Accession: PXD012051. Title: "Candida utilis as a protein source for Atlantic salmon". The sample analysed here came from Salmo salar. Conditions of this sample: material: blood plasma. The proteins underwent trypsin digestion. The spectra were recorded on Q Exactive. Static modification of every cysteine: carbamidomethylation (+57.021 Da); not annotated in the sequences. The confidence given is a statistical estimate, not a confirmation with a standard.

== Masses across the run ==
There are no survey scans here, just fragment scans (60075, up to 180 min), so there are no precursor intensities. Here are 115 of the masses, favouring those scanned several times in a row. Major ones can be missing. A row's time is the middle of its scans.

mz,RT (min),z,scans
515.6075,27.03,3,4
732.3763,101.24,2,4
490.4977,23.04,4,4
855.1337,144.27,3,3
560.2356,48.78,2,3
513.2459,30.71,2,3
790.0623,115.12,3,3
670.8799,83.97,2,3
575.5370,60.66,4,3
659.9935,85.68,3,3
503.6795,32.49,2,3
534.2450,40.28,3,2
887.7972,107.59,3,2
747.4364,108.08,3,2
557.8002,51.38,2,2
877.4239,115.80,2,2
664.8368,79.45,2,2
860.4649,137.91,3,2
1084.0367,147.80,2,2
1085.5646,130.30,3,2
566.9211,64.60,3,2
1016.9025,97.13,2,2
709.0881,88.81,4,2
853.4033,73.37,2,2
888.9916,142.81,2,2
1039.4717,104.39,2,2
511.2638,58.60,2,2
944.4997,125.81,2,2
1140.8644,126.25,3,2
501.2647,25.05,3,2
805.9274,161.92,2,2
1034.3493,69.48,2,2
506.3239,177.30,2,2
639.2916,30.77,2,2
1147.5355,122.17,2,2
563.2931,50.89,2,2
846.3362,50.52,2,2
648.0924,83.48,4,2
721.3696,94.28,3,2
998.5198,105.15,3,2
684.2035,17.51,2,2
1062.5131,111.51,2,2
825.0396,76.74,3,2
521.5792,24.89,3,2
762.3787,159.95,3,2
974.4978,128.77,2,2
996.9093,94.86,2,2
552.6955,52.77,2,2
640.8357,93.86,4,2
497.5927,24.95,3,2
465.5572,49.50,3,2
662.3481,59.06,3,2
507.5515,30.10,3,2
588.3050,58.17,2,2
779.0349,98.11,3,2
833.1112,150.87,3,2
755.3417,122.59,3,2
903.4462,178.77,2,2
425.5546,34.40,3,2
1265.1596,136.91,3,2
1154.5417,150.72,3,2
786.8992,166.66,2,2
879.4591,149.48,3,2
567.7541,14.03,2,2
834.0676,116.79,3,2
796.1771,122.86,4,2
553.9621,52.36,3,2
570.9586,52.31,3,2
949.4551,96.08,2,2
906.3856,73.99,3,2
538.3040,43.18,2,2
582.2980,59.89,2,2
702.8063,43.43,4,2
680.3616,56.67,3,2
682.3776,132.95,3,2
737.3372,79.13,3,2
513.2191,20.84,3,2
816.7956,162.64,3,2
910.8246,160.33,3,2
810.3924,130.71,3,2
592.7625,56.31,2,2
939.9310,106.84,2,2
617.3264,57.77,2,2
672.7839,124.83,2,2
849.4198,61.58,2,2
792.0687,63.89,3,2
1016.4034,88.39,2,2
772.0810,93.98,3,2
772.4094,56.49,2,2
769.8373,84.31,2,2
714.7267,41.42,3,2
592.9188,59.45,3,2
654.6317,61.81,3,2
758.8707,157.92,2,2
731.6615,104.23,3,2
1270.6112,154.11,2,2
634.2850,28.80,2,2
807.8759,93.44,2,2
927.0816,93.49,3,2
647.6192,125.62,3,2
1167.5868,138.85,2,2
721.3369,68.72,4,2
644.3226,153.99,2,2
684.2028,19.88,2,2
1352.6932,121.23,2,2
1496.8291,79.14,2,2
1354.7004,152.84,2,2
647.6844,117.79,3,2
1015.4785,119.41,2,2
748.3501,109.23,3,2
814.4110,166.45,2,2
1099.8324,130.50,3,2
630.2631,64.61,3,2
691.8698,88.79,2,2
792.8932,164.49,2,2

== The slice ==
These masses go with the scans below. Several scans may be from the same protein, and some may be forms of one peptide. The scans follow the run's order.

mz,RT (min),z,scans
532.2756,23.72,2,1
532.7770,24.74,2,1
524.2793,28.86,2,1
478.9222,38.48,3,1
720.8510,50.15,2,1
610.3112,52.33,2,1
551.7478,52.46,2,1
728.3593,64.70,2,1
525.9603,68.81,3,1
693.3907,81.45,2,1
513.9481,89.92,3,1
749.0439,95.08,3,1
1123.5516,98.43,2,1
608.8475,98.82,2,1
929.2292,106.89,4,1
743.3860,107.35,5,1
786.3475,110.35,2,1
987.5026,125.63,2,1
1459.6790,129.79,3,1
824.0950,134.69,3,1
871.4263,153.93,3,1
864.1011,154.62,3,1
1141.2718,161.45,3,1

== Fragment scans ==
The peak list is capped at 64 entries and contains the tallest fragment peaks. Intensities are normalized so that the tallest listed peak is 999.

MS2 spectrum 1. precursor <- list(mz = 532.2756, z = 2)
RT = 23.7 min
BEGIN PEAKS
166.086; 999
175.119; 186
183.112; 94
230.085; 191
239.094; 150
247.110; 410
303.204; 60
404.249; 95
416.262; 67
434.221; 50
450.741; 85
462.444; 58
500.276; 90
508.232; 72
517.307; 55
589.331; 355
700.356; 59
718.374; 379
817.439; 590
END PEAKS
Likeliest peptide: VM[Oxidation]VEGQTGVK
Chance of being right: 99%
From: Apolipoprotein B-100 (LOC106571178, A0A1S3M854)
Matched peaks: 303.204 y3, 404.249 y4, 589.331 y6, 718.374 y7, 817.439 y8, 247.110 b2, 700.356 y7-H2O, 183.112 b2-CH4SO, 500.276 p-CH4SO²⁺

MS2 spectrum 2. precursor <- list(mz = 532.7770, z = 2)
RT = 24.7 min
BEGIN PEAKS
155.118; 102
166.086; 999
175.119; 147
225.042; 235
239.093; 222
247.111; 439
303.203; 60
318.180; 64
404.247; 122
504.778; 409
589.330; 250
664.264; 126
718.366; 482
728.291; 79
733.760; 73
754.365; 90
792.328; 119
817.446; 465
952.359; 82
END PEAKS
Likeliest peptide: VM[Oxidation]VEGQTGVK selected as M+1
Chance of being right: 99%
From: Apolipoprotein B-100 (LOC106571178, A0A1S3M854)
Matched peaks: 303.203 y3, 404.247 y4, 589.330 y6, 718.366 y7, 817.446 y8, 247.111 b2, 318.180 a3

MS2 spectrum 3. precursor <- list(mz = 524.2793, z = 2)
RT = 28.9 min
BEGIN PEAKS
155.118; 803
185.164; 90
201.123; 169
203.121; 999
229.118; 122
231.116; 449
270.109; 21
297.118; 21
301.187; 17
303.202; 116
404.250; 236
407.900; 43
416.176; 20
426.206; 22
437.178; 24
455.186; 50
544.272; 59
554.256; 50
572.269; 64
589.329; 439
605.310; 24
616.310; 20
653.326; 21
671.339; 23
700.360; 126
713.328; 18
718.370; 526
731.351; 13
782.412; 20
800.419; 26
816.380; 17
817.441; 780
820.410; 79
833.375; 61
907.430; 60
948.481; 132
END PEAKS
Compared with scan 1, the neutral mass is about 15.99 Da lighter. The peaks in common include scan 1's y3, y4, y6, y7 and y8. Shifted by that mass: scan 1's b2 to 231.116.
Likeliest peptide: VMVEGQTGVK
Chance of being right: 99%
From: Apolipoprotein B-100 (LOC106571178, A0A1S3M854)
Matched peaks: 303.202 y3, 404.250 y4, 589.329 y6, 718.370 y7, 817.441 y8, 948.481 y9, 231.116 b2, 700.360 y7-H2O, 800.419 y8-NH3, 203.121 a2, 201.123 VE-CO internal, 229.118 VE internal, 416.176 EGQT internal

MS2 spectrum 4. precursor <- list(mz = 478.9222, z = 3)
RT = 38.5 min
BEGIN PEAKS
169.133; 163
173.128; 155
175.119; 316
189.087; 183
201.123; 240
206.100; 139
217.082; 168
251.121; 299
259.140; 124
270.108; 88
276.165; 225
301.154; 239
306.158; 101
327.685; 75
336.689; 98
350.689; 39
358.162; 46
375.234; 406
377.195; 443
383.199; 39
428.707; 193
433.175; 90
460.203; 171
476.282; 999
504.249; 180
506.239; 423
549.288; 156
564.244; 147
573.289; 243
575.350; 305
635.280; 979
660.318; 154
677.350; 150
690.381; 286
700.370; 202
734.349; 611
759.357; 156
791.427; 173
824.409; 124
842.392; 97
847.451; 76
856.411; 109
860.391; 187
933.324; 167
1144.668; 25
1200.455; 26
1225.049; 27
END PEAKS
Likeliest peptide: SKEDIATDVTVTR
Chance of being right: 99%
From: Apolipoprotein B-100 (LOC106571178, A0A1S3M854)
Matched peaks: 175.119 y1, 276.165 y2, 375.234 y3, 476.282 y4, 575.350 y5, 690.381 y6, 791.427 y7, 460.203 b4, 573.289 b5, 860.391 b8, 259.140 y2-NH3, 336.689 y6-H2O²⁺, 842.392 b8-H2O, 358.162 EDI internal

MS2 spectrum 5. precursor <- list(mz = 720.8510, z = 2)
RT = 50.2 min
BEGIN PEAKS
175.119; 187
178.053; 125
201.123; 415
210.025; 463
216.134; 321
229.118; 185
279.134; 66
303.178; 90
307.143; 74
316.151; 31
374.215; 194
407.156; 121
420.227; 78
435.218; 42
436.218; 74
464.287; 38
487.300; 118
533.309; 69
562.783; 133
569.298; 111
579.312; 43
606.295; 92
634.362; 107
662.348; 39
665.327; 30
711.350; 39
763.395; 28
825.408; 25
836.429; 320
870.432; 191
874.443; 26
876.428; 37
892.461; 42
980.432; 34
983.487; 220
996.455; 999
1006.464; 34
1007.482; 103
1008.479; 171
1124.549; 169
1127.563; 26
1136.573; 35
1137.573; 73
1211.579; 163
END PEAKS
Likeliest peptide: DLSKCDSFIAQR selected as M+1
Chance of being right: 99%
From: Apolipoprotein B-100 (LOC106571178, A0A1S3M854)
Matched peaks: 175.119 y1, 303.178 y2, 374.215 y3, 487.300 y4, 634.362 y5, 836.429 y7, 996.455 y8, 1124.549 y9, 562.783 y9²⁺, 1211.579 y10, 606.295 y10²⁺, 229.118 b2, 316.151 b3, 201.123 a2, 711.350 p-H2O²⁺, 216.134 SK internal

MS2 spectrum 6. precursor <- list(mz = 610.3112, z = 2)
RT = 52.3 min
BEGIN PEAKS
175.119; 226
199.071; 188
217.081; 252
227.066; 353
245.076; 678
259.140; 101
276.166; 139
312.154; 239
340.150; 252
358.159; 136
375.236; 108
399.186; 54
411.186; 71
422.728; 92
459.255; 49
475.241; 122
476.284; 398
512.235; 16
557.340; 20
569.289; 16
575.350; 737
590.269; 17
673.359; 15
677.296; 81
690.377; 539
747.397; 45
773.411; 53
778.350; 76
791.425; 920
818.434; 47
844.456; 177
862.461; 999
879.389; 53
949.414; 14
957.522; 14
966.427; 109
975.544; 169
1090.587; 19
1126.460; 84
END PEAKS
Compared with scan 4, this peptide measures about 215.14 Da lighter. The peaks in common include scan 4's y1, y2, y3, y4, y5, y6 and y7. Moved by the same mass: that scan's b5 to 358.159 (b3 here).
Likeliest peptide: EDIATDVTVTR
Chance of being right: 99%
From: Apolipoprotein B-100 (LOC106571178, A0A1S3M854)
Matched peaks: 175.119 y1, 276.166 y2, 375.236 y3, 476.284 y4, 575.350 y5, 690.377 y6, 791.425 y7, 862.461 y8, 975.544 y9, 245.076 b2, 358.159 b3, 259.140 y2-NH3, 459.255 y4-NH3, 557.340 y5-H2O, 773.411 y7-H2O, 844.456 y8-H2O, 422.728 y8-H2O²⁺, 227.066 b2-H2O, 340.150 b3-H2O, 411.186 b4-H2O, 512.235 b5-H2O, 217.081 a2

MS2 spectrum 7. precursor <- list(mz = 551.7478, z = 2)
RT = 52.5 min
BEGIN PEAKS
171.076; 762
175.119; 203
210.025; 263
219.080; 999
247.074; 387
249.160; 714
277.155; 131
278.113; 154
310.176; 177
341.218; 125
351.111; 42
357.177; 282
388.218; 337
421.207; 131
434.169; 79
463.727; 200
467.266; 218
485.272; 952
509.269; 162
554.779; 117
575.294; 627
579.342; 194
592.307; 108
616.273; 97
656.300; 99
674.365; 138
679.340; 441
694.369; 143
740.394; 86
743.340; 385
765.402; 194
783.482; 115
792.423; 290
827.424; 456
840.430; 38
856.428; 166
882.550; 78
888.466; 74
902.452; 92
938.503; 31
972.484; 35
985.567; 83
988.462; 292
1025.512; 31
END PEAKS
Likeliest peptide: DMLSM[Oxidation]AQYK
Chance of being right: 99%
From: Apolipoprotein B-100 (LOC106571178, A0A1S3M854)
Matched peaks: 310.176 y2, 509.269 y4, 656.300 y5, 743.340 y6, 856.428 y7, 247.074 b2, 421.207 y3-NH3, 592.307 y5-CH4SO, 679.340 y6-CH4SO, 792.423 y7-CH4SO, 219.080 a2, 434.169 SM[Oxidation]AQ internal

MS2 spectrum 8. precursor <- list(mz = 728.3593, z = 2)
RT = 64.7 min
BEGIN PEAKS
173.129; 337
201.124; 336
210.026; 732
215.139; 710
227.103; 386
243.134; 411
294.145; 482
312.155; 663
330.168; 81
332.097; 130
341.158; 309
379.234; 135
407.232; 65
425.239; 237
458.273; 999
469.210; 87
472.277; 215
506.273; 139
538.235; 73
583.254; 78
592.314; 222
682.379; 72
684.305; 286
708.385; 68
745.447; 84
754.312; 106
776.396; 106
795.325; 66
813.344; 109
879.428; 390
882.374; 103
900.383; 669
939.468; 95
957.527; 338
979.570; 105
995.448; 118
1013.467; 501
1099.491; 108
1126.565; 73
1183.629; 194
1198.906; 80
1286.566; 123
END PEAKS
Likeliest peptide: ELSILSETNQGHQ
Chance of being right: 99%
From: Apolipoprotein B-100 (LOC106571178, A0A1S3M854)
Matched peaks: 341.158 y3, 469.210 y4, 583.254 y5, 684.305 y6, 813.344 y7, 900.383 y8, 1013.467 y9, 1126.565 y10, 243.134 b2, 330.168 b3, 795.325 y7-H2O, 882.374 y8-H2O, 995.448 y9-H2O, 312.155 b3-H2O, 425.239 b4-H2O, 215.139 a2, 173.129 LS-CO internal, 201.124 LS internal

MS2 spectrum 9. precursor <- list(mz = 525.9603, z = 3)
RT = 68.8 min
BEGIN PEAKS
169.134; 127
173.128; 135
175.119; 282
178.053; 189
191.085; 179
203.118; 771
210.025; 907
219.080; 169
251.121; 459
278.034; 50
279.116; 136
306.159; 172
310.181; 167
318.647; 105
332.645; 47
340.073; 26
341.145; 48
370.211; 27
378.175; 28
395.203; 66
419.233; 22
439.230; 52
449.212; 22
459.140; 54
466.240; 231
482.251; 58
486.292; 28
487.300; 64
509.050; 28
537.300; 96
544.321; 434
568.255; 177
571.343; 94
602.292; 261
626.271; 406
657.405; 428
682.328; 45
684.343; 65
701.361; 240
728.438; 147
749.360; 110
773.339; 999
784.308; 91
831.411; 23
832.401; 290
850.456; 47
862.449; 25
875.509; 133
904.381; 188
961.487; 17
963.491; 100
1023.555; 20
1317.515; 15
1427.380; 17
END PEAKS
Likeliest peptide: QSKPIM[Oxidation]FALGNVVR
Chance of being right: 90%
From: Apolipoprotein B-100 (LOC106571178, A0A1S3M854)
Matched peaks: 175.119 y1, 487.300 y4, 544.321 y5, 657.405 y6, 728.438 y7, 875.509 y8, 701.361 b6, 537.300 b5-NH3, 684.343 b6-NH3, 831.411 b7-NH3, 370.211 GNVV internal

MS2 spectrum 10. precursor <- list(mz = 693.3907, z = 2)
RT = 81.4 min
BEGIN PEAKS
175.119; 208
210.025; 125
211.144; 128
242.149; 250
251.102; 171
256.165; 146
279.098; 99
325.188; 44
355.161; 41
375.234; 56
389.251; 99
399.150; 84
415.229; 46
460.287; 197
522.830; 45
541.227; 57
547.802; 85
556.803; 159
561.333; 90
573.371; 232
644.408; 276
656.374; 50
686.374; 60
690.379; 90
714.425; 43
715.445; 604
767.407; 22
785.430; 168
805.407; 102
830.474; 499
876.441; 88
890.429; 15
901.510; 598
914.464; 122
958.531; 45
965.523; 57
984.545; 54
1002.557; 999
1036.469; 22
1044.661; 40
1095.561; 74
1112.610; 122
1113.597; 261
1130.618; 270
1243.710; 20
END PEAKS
Likeliest peptide: AAIQTADAALATLR
Chance of being right: 99%
From: Apolipoprotein B-100 (LOC106571178, A0A1S3M854)
Matched peaks: 175.119 y1, 389.251 y3, 460.287 y4, 573.371 y5, 644.408 y6, 715.445 y7, 830.474 y8, 901.510 y9, 1002.557 y10, 1130.618 y11, 1243.710 y12, 256.165 b3, 984.545 y10-H2O, 1112.610 y11-H2O, 1113.597 y11-NH3, 556.803 y11-H2O²⁺, 242.149 IQ internal

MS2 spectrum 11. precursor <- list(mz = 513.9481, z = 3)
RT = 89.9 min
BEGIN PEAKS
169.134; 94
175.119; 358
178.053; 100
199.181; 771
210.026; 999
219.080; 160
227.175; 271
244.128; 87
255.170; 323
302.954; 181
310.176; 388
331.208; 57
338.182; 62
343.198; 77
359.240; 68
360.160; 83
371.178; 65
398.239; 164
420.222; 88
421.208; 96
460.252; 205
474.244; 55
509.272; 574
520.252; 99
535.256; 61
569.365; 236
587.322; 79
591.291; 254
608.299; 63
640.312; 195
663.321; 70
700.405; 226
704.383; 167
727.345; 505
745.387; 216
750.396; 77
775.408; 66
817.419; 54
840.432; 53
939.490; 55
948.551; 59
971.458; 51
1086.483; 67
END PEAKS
Likeliest peptide: LLVKDMLSMAQYK
Chance of being right: 99%
From: Apolipoprotein B-100 (LOC106571178, A0A1S3M854)
Matched peaks: 310.176 y2, 509.272 y4, 640.312 y5, 727.345 y6, 840.432 y7, 227.175 b2, 569.365 b5, 700.405 b6, 420.222 y3-H2O, 421.208 y3-NH3, 398.239 b7-H2O²⁺, 199.181 a2, 219.080 SM internal, 244.128 KD internal, 343.198 VKD internal, 360.160 DML internal

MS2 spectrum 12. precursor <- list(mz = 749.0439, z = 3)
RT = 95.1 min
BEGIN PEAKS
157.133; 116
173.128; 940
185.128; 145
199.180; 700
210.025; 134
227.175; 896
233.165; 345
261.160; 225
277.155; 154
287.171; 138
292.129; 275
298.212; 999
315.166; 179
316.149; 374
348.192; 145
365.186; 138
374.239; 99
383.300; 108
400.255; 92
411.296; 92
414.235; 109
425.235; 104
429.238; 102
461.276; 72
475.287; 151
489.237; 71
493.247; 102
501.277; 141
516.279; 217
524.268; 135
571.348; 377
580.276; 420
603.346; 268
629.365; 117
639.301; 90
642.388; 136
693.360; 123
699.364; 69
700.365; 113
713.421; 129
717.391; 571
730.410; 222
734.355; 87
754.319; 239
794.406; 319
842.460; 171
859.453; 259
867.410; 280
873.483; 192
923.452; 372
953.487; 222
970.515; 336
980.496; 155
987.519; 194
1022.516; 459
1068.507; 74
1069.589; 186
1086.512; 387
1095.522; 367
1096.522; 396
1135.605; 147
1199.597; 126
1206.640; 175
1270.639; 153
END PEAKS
Likeliest peptide: FLYQYEAETLNGVNGATNLK
Chance of being right: 90%
From: Apolipoprotein B-100 (LOC106571178, A0A1S3M854)
Matched peaks: 374.239 y3, 475.287 y4, 603.346 y6, 717.391 y7, 873.483 y9, 987.519 y10, 261.160 b2, 700.365 y7-NH3, 233.165 a2
Likely interfering peptide: LLALYETISQAM[Oxidation]K [z=2] - 227.175 b2, 298.212 b3, 365.186 y3, 411.296 b4, 493.247 y4, 580.276 y5, 693.360 y6, 794.406 y7, 923.452 y8, 1086.512 y9, 1199.597 y10, 1270.639 y11

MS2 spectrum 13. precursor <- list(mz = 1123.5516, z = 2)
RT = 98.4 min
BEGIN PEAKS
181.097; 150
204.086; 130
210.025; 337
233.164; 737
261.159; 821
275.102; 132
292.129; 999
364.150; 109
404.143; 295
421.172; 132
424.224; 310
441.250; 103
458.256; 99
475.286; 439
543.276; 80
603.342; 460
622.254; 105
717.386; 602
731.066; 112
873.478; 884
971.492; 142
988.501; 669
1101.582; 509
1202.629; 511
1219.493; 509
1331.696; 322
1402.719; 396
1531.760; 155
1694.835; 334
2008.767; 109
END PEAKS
Relative to scan 12, the neutral mass is about 0.98 Da heavier. Recurring here: scan 12's b2, y4, y6, y7 and y9. Moved by the same mass: scan 12's y10 to 988.501.
Likeliest peptide: FLYQYEAETLN[Deamidated]GVNGATNLK
Chance of being right: 99%
From: Apolipoprotein B-100 (LOC106571178, A0A1S3M854)
Matched peaks: 475.286 y4, 603.342 y6, 717.386 y7, 873.478 y9, 988.501 y10, 1101.582 y11, 1202.629 y12, 1331.696 y13, 1402.719 y14, 1531.760 y15, 1694.835 y16, 261.159 b2, 424.224 b3, 458.256 y4-NH3, 971.492 y10-NH3, 233.164 a2, 292.129 YQ internal, 364.150 YEA internal, 421.172 QYE internal

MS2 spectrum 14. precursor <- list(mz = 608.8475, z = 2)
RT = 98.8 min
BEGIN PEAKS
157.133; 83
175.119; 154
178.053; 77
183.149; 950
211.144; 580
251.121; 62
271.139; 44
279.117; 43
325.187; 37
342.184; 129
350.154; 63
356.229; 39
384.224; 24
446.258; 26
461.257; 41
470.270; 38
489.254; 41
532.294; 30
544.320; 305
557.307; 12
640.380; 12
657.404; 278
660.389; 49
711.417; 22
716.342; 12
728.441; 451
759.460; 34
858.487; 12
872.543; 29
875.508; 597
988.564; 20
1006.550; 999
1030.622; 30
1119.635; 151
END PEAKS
Against scan 9, the neutral mass is about 359.18 Da lighter. Recurring here: scan 9's y1, y5, y6, y7 and y8. Moved by the same mass: that scan's b6 to 342.184 (b3 here).
Likeliest peptide: PIMFALGNVVR
Chance of being right: 99%
From: Apolipoprotein B-100 (LOC106571178, A0A1S3M854)
Matched peaks: 175.119 y1, 544.320 y5, 657.404 y6, 728.441 y7, 875.508 y8, 1006.550 y9, 1119.635 y10, 211.144 b2, 342.184 b3, 489.254 b4, 356.229 y3-NH3, 470.270 y4-NH3, 640.380 y6-NH3, 711.417 y7-NH3, 858.487 y8-NH3, 183.149 a2, 461.257 a4, 251.121 MF-CO internal, 271.139 GNV internal, 279.117 MF internal, 350.154 MFA internal, 384.224 LGNV internal

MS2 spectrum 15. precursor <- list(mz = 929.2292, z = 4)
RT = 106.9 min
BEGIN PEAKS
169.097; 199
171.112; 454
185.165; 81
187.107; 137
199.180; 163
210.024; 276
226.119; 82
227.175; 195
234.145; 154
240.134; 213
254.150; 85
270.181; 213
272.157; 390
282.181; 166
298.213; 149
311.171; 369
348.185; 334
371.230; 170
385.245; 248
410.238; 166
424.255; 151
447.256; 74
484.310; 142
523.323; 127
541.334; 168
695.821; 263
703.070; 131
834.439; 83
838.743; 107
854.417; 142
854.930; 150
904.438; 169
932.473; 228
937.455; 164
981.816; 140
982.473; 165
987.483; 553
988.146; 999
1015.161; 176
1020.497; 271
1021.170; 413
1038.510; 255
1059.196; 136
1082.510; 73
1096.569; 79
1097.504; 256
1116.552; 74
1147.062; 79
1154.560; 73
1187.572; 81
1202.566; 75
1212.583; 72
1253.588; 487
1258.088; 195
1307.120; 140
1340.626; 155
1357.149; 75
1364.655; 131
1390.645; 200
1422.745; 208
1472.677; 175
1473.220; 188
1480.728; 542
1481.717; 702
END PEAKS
Likeliest peptide: GIVSALIVPALEEEKNKDMATLHGVCGTNFAVNSK selected as M+1
Chance of being right: 55%
Close rivals: GIVSALIVPALEEEKN[Deamidated]KDMATLHGVCGTNFAVNSK (confidence 25%)
The extra dalton could be deamidation or an isotope peak.
From: Apolipoprotein B-100 (LOC106571178, A0A1S3M854), if the peptide is right
Matched peaks under the best match: 234.145 y2, 348.185 y3, 447.256 y4, 1097.504 y10, 1253.588 y12, 1390.645 y13, 695.821 y13²⁺, 1082.510 y20²⁺, 1480.728 y27²⁺, 987.483 y27³⁺, 1020.497 y28³⁺, 171.112 b2, 270.181 b3, 541.334 b6, 1202.566 y22-NH3²⁺, 410.238 b5-H2O, 523.323 b6-H2O, 1096.569 b21-H2O²⁺, 254.150 SAL-H2O internal, 272.157 SAL internal, 282.181 PAL internal, 298.213 ALI internal, 371.230 IVSA internal, 385.245 SALI internal

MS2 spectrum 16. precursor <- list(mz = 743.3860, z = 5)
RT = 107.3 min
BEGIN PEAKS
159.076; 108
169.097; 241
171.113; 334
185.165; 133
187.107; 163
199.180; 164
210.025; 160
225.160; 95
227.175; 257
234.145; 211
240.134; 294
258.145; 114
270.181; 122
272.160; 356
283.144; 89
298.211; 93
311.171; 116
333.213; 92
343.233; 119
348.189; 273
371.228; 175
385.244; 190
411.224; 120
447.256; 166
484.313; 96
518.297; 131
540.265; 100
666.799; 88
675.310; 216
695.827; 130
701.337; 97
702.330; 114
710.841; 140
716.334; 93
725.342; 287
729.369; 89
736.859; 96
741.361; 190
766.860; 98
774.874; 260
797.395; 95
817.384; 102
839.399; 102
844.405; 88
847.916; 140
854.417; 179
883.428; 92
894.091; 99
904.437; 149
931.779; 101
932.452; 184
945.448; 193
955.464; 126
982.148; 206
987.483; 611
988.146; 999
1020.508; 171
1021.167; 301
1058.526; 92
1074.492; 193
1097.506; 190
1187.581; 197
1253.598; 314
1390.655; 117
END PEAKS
Likeliest peptide: GIVSALIVPALEEEKNKDMATLHGVCGTNFAVNSK
Chance of being right: 90%
From: Apolipoprotein B-100 (LOC106571178, A0A1S3M854)
Matched peaks: 234.145 y2, 348.189 y3, 447.256 y4, 518.297 y5, 1097.506 y10, 1253.598 y12, 1390.655 y13, 695.827 y13²⁺, 987.483 y27³⁺, 1020.508 y28³⁺, 171.113 b2, 270.181 b3, 240.134 VSA-H2O internal, 258.145 VSA internal, 272.160 SAL internal, 298.211 ALI internal, 371.228 IVSA internal, 385.244 SALI internal, 411.224 PALE internal, 540.265 PALEE internal

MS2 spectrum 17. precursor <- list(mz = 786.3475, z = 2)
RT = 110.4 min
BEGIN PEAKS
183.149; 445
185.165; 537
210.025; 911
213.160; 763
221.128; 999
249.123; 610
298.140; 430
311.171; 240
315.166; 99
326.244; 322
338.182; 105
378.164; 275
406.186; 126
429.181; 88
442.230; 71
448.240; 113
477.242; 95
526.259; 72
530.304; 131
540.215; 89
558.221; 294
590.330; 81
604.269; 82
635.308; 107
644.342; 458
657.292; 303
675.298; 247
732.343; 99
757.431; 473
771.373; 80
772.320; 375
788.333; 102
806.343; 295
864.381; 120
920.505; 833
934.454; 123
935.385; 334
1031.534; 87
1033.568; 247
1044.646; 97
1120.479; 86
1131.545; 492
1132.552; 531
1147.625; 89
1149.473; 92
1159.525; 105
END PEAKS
Likeliest peptide: TFEPEAMEVDAAVY
Chance of being right: 99%
From: Apolipoprotein B-100 (LOC106571178, A0A1S3M854)
Matched peaks: 249.123 b2, 378.164 b3, 604.269 b5, 675.298 b6, 806.343 b7, 935.385 b8, 1149.473 b10, 657.292 b6-H2O, 788.333 b7-H2O, 221.128 a2, 298.140 PEA internal, 429.181 PEAM internal, 558.221 PEAME internal

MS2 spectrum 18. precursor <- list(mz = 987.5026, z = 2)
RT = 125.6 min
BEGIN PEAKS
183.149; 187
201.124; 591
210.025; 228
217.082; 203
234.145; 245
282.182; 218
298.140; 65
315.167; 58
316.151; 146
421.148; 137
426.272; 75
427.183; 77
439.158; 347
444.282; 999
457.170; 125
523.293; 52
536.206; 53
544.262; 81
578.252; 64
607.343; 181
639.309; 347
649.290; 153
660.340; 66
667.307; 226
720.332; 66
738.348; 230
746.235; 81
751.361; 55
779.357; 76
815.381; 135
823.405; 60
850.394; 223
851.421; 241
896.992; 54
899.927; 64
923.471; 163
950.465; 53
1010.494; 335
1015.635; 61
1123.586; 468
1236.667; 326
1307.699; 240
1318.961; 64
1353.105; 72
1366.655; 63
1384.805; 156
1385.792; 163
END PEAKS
Likeliest peptide: DH[Oxidation]TSPLAIISGMQYPLSK
Chance of being right: 70%
From: Apolipoprotein B-100 (LOC106571178, A0A1S3M854), if the peptide is right
Matched peaks: 234.145 y2, 444.282 y4, 607.343 y5, 923.471 y8, 1010.494 y9, 1123.586 y10, 1236.667 y11, 1307.699 y12, 457.170 b4, 667.307 b6, 738.348 b7, 851.421 b8, 426.272 y4-H2O, 439.158 b4-H2O, 536.206 b5-H2O, 649.290 b6-H2O, 720.332 b7-H2O, 639.309 a6, 201.124 IS internal, 282.182 PLA internal

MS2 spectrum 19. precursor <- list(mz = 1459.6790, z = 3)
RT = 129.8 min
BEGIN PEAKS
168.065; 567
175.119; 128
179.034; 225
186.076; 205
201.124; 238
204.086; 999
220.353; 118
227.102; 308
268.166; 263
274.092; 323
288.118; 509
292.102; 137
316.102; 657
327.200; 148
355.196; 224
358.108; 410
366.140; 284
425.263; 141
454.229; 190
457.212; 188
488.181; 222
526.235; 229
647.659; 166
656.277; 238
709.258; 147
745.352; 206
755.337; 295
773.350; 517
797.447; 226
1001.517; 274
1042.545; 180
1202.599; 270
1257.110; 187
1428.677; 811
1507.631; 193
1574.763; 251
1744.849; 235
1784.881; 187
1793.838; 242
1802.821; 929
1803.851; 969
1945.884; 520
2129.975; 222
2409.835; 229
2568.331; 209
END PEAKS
Likeliest peptide: GETMSPAVPEMVSVSDTLTWQALAQCGTPECSSAMLQHLR selected as M+1
Chance of being right: 70%
Close rivals: GETMSPAVPEMVSVSDTLTWQ[Deamidated]ALAQCGTPECSSAMLQHLR (confidence 20%)
The extra dalton could be deamidation or an isotope peak.
From: Apolipoprotein B-100 (LOC106571178, A0A1S3M854)
Matched peaks under the best match: 175.119 y1, 425.263 y3, 797.447 y6, 1042.545 y9, 1202.599 y10, 1428.677 y12, 1945.884 y17, 2129.975 y19, 288.118 b3, 773.350 b8, 1793.838 y32-NH3²⁺, 488.181 b5-H2O, 656.277 b7-H2O, 755.337 b8-H2O, 745.352 a8, 268.166 PAV internal, 355.196 SPAV internal, 457.212 VPEM internal

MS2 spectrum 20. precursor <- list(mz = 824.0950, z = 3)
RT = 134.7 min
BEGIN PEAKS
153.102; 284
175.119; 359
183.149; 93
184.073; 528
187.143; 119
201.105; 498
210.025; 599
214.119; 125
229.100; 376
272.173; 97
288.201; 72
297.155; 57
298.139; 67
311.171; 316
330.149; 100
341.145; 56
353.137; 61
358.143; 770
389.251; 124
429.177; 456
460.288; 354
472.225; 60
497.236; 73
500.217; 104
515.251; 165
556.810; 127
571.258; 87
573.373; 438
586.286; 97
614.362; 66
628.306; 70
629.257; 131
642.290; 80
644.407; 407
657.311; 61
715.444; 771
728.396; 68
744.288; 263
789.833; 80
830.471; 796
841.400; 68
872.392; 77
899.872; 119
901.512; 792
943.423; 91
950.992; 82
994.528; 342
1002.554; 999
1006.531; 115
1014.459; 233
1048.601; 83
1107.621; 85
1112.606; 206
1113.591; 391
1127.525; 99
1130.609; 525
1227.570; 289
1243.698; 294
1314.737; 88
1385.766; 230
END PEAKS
Compared with scan 10, the neutral mass is about 1084.50 Da heavier. Recurring here: scan 10's y5, y6, y7, y8, y9, y10, y11 and y12.
Likeliest peptide: [Carbamyl]-GLPMEAAEDKAAIQTADAALATLR
Chance of being right: 90%
From: Apolipoprotein B-100 (LOC106571178, A0A1S3M854)
Matched peaks: 175.119 y1, 288.201 y2, 389.251 y3, 460.288 y4, 573.373 y5, 644.407 y6, 715.444 y7, 830.471 y8, 901.512 y9, 1002.554 y10, 1130.609 y11, 1243.698 y12, 1314.737 y13, 1385.766 y14, 214.119 b2, 311.171 b3, 571.258 b5, 642.290 b6, 1227.570 b12, 1112.606 y11-H2O, 1113.591 y11-NH3, 556.810 y11-H2O²⁺, 201.105 PM-CO internal, 229.100 PM internal, 358.143 PME internal, 429.177 PMEA internal, 500.217 PMEAA internal, 629.257 PMEAAE internal

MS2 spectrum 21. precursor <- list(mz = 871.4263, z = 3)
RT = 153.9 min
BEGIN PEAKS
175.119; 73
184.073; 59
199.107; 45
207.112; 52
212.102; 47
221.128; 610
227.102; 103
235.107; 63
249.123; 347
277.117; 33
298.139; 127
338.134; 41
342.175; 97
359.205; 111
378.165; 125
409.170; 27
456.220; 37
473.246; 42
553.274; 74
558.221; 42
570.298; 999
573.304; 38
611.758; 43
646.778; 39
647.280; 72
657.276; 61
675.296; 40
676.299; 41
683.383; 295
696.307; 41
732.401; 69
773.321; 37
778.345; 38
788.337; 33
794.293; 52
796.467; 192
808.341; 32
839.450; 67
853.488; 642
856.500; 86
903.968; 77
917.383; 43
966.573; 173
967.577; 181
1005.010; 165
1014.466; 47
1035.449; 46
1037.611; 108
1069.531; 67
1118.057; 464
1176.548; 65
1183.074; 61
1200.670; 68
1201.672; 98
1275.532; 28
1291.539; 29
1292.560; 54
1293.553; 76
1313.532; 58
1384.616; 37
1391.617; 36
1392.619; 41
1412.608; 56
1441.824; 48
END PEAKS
Against scan 17, this peptide measures about 1040.58 Da heavier. Recurring here: that scan's b2, b3 and b6.
Likeliest peptide: TFEPEAMEVDAAVYALGLLPNPSR, carrying a sodium ion in place of a proton (+21.982 Da) at an undetermined site
Chance of being right: 90%
From: Apolipoprotein B-100 (LOC106571178, A0A1S3M854)
Matched peaks: 175.119 y1, 359.205 y3, 473.246 y4, 570.298 y5, 683.383 y6, 796.467 y7, 853.488 y8, 966.573 y9, 1037.611 y10, 1200.670 y11, 1441.824 y14, 839.450 y16²⁺, 903.968 y17²⁺, 1005.010 y19²⁺, 1069.531 y20²⁺, 1118.057 y21²⁺, 249.123 b2, 378.165 b3, 675.296 b6, 1313.532 b12, 1412.608 b13, 342.175 y3-NH3, 456.220 y4-NH3, 553.274 y5-NH3, 221.128 a2, 199.107 EP-CO internal, 207.112 YA-CO internal, 212.102 PN internal, 227.102 EP internal, 235.107 YA internal, 277.117 FE internal, 298.139 PEA internal, 558.221 PEAME internal, 967.577 y9 iso1, 1201.672 y11 iso1

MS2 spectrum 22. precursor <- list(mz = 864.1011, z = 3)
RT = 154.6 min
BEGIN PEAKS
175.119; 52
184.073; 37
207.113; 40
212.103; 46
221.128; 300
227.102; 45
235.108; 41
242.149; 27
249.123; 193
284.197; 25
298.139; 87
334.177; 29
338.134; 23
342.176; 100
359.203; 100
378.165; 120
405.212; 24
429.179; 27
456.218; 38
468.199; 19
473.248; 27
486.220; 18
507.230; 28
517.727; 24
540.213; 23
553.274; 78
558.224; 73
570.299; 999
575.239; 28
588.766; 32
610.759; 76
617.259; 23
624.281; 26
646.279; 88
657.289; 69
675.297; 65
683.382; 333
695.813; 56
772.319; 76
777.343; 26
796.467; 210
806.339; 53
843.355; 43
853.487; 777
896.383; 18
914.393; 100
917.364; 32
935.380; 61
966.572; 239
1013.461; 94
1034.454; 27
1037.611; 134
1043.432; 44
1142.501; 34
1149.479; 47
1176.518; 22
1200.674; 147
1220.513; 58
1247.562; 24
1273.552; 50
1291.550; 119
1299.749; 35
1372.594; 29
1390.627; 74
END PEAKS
Against scan 21, this peptide measures about 21.98 Da lighter. Shared peaks include scan 21's y4, y5, y6, y7, y8, y9, y10 and y11. Moved by the same mass: that scan's b12 to 1291.550, b13 to 1390.627.
Likeliest peptide: TFEPEAMEVDAAVYALGLLPNPSR
Chance of being right: 99%
From: Apolipoprotein B-100 (LOC106571178, A0A1S3M854)
Matched peaks: 175.119 y1, 359.203 y3, 473.248 y4, 570.299 y5, 683.382 y6, 796.467 y7, 853.487 y8, 966.572 y9, 1037.611 y10, 1200.674 y11, 1299.749 y12, 249.123 b2, 378.165 b3, 675.297 b6, 806.339 b7, 935.380 b8, 1034.454 b9, 1149.479 b10, 1220.513 b11, 1291.550 b12, 1390.627 b13, 342.176 y3-NH3, 456.218 y4-NH3, 553.274 y5-NH3, 657.289 b6-H2O, 917.364 b8-H2O, 221.128 a2, 207.113 YA-CO internal, 212.103 PN internal, 227.102 EP internal, 235.108 YA internal, 242.149 AAV internal, 284.197 LGL internal, 298.139 PEA internal, 334.177 AVY internal, 405.212 AAVY internal, 429.179 PEAM internal, 558.224 PEAME internal

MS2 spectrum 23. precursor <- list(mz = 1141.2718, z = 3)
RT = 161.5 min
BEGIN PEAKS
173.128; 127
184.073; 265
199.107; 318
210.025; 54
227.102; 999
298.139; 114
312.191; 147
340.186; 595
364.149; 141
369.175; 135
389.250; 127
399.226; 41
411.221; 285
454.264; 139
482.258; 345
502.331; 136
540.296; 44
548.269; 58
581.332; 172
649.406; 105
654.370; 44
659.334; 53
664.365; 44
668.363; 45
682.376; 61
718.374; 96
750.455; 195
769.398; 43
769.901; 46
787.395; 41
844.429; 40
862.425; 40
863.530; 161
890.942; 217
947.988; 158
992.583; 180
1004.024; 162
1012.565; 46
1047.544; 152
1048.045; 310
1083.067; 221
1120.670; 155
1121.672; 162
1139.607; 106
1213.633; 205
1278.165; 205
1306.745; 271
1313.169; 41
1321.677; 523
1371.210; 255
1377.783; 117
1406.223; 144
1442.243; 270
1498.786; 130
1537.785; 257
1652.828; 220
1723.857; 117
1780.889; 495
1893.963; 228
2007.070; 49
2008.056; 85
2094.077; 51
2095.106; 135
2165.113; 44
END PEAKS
Likeliest peptide: VTPEIAAVSEFLASLLGADCAGEKELTFLTLR
Chance of being right: 99%
From: Apolipoprotein B-100 (LOC106571178, A0A1S3M854)
Matched peaks: 389.250 y3, 502.331 y4, 649.406 y5, 750.455 y6, 863.530 y7, 992.583 y8, 1120.670 y9, 1306.745 y11, 1377.783 y12, 1537.785 y13, 769.398 y13²⁺, 1652.828 y14, 1723.857 y15, 862.425 y15²⁺, 1780.889 y16, 890.942 y16²⁺, 1893.963 y17, 2007.070 y18, 1004.024 y18²⁺, 2094.077 y19, 1047.544 y19²⁺, 2165.113 y20, 1083.067 y20²⁺, 1139.607 y21²⁺, 1406.223 y26²⁺, 540.296 b5, 682.376 b7, 664.365 b7-H2O, 173.128 a2, 340.186 PEI internal, 364.149 SEF internal, 411.221 PEIA internal, 482.258 PEIAA internal, 769.901 y13²⁺ iso1, 1048.045 y19²⁺ iso1, 1121.672 y9 iso1

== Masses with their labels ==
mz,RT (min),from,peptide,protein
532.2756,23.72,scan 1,VM[Oxidation]VEGQTGVK,Apolipoprotein B-100 (A0A1S3M854)
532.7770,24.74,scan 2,VM[Oxidation]VEGQTGVK selected as M+1,Apolipoprotein B-100 (A0A1S3M854)
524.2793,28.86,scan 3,VMVEGQTGVK,Apolipoprotein B-100 (A0A1S3M854)
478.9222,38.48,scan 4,SKEDIATDVTVTR,Apolipoprotein B-100 (A0A1S3M854)
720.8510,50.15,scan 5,DLSKCDSFIAQR selected as M+1,Apolipoprotein B-100 (A0A1S3M854)
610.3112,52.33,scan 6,EDIATDVTVTR,Apolipoprotein B-100 (A0A1S3M854)
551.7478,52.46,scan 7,DMLSM[Oxidation]AQYK,Apolipoprotein B-100 (A0A1S3M854)
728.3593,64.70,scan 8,ELSILSETNQGHQ,Apolipoprotein B-100 (A0A1S3M854)
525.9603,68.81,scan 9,QSKPIM[Oxidation]FALGNVVR,Apolipoprotein B-100 (A0A1S3M854)
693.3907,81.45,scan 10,AAIQTADAALATLR,Apolipoprotein B-100 (A0A1S3M854)
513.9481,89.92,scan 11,LLVKDMLSMAQYK,Apolipoprotein B-100 (A0A1S3M854)
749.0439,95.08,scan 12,FLYQYEAETLNGVNGATNLK,Apolipoprotein B-100 (A0A1S3M854)
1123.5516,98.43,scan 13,FLYQYEAETLN[Deamidated]GVNGATNLK,Apolipoprotein B-100 (A0A1S3M854)
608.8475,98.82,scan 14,PIMFALGNVVR,Apolipoprotein B-100 (A0A1S3M854)
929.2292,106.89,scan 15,GIVSALIVPALEEEKNKDMATLHGVCGTNFAVNSK selected as M+1 (uncertain),"Apolipoprotein B-100 (A0A1S3M854), if the peptide is right"
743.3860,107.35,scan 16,GIVSALIVPALEEEKNKDMATLHGVCGTNFAVNSK,Apolipoprotein B-100 (A0A1S3M854)
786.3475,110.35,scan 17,TFEPEAMEVDAAVY,Apolipoprotein B-100 (A0A1S3M854)
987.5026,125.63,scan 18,DH[Oxidation]TSPLAIISGMQYPLSK (uncertain),"Apolipoprotein B-100 (A0A1S3M854), if the peptide is right"
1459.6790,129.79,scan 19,GETMSPAVPEMVSVSDTLTWQALAQCGTPECSSAMLQHLR selected as M+1 (uncertain),Apolipoprotein B-100 (A0A1S3M854)
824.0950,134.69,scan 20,[Carbamyl]-GLPMEAAEDKAAIQTADAALATLR,Apolipoprotein B-100 (A0A1S3M854)
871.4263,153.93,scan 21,"TFEPEAMEVDAAVYALGLLPNPSR plus a sodium ion in place of a proton (+21.982 Da), site not determined",Apolipoprotein B-100 (A0A1S3M854)
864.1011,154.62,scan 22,TFEPEAMEVDAAVYALGLLPNPSR,Apolipoprotein B-100 (A0A1S3M854)
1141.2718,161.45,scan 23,VTPEIAAVSEFLASLLGADCAGEKELTFLTLR,Apolipoprotein B-100 (A0A1S3M854)

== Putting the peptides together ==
- Scans 1, 2, 3, 4, 5, 6, 7, 8, 9, 10, 11, 12, 13, 14, 16, 17, 19, 20, 21, 22 and 23: 17 peptides of Apolipoprotein B-100 (LOC106571178, A0A1S3M854). These scans cover residues 44-63, 125-134, 151-208, 297-333, 350-440 and 449-480 of its 3313 residues. Scans 15 and 18 may belong here too.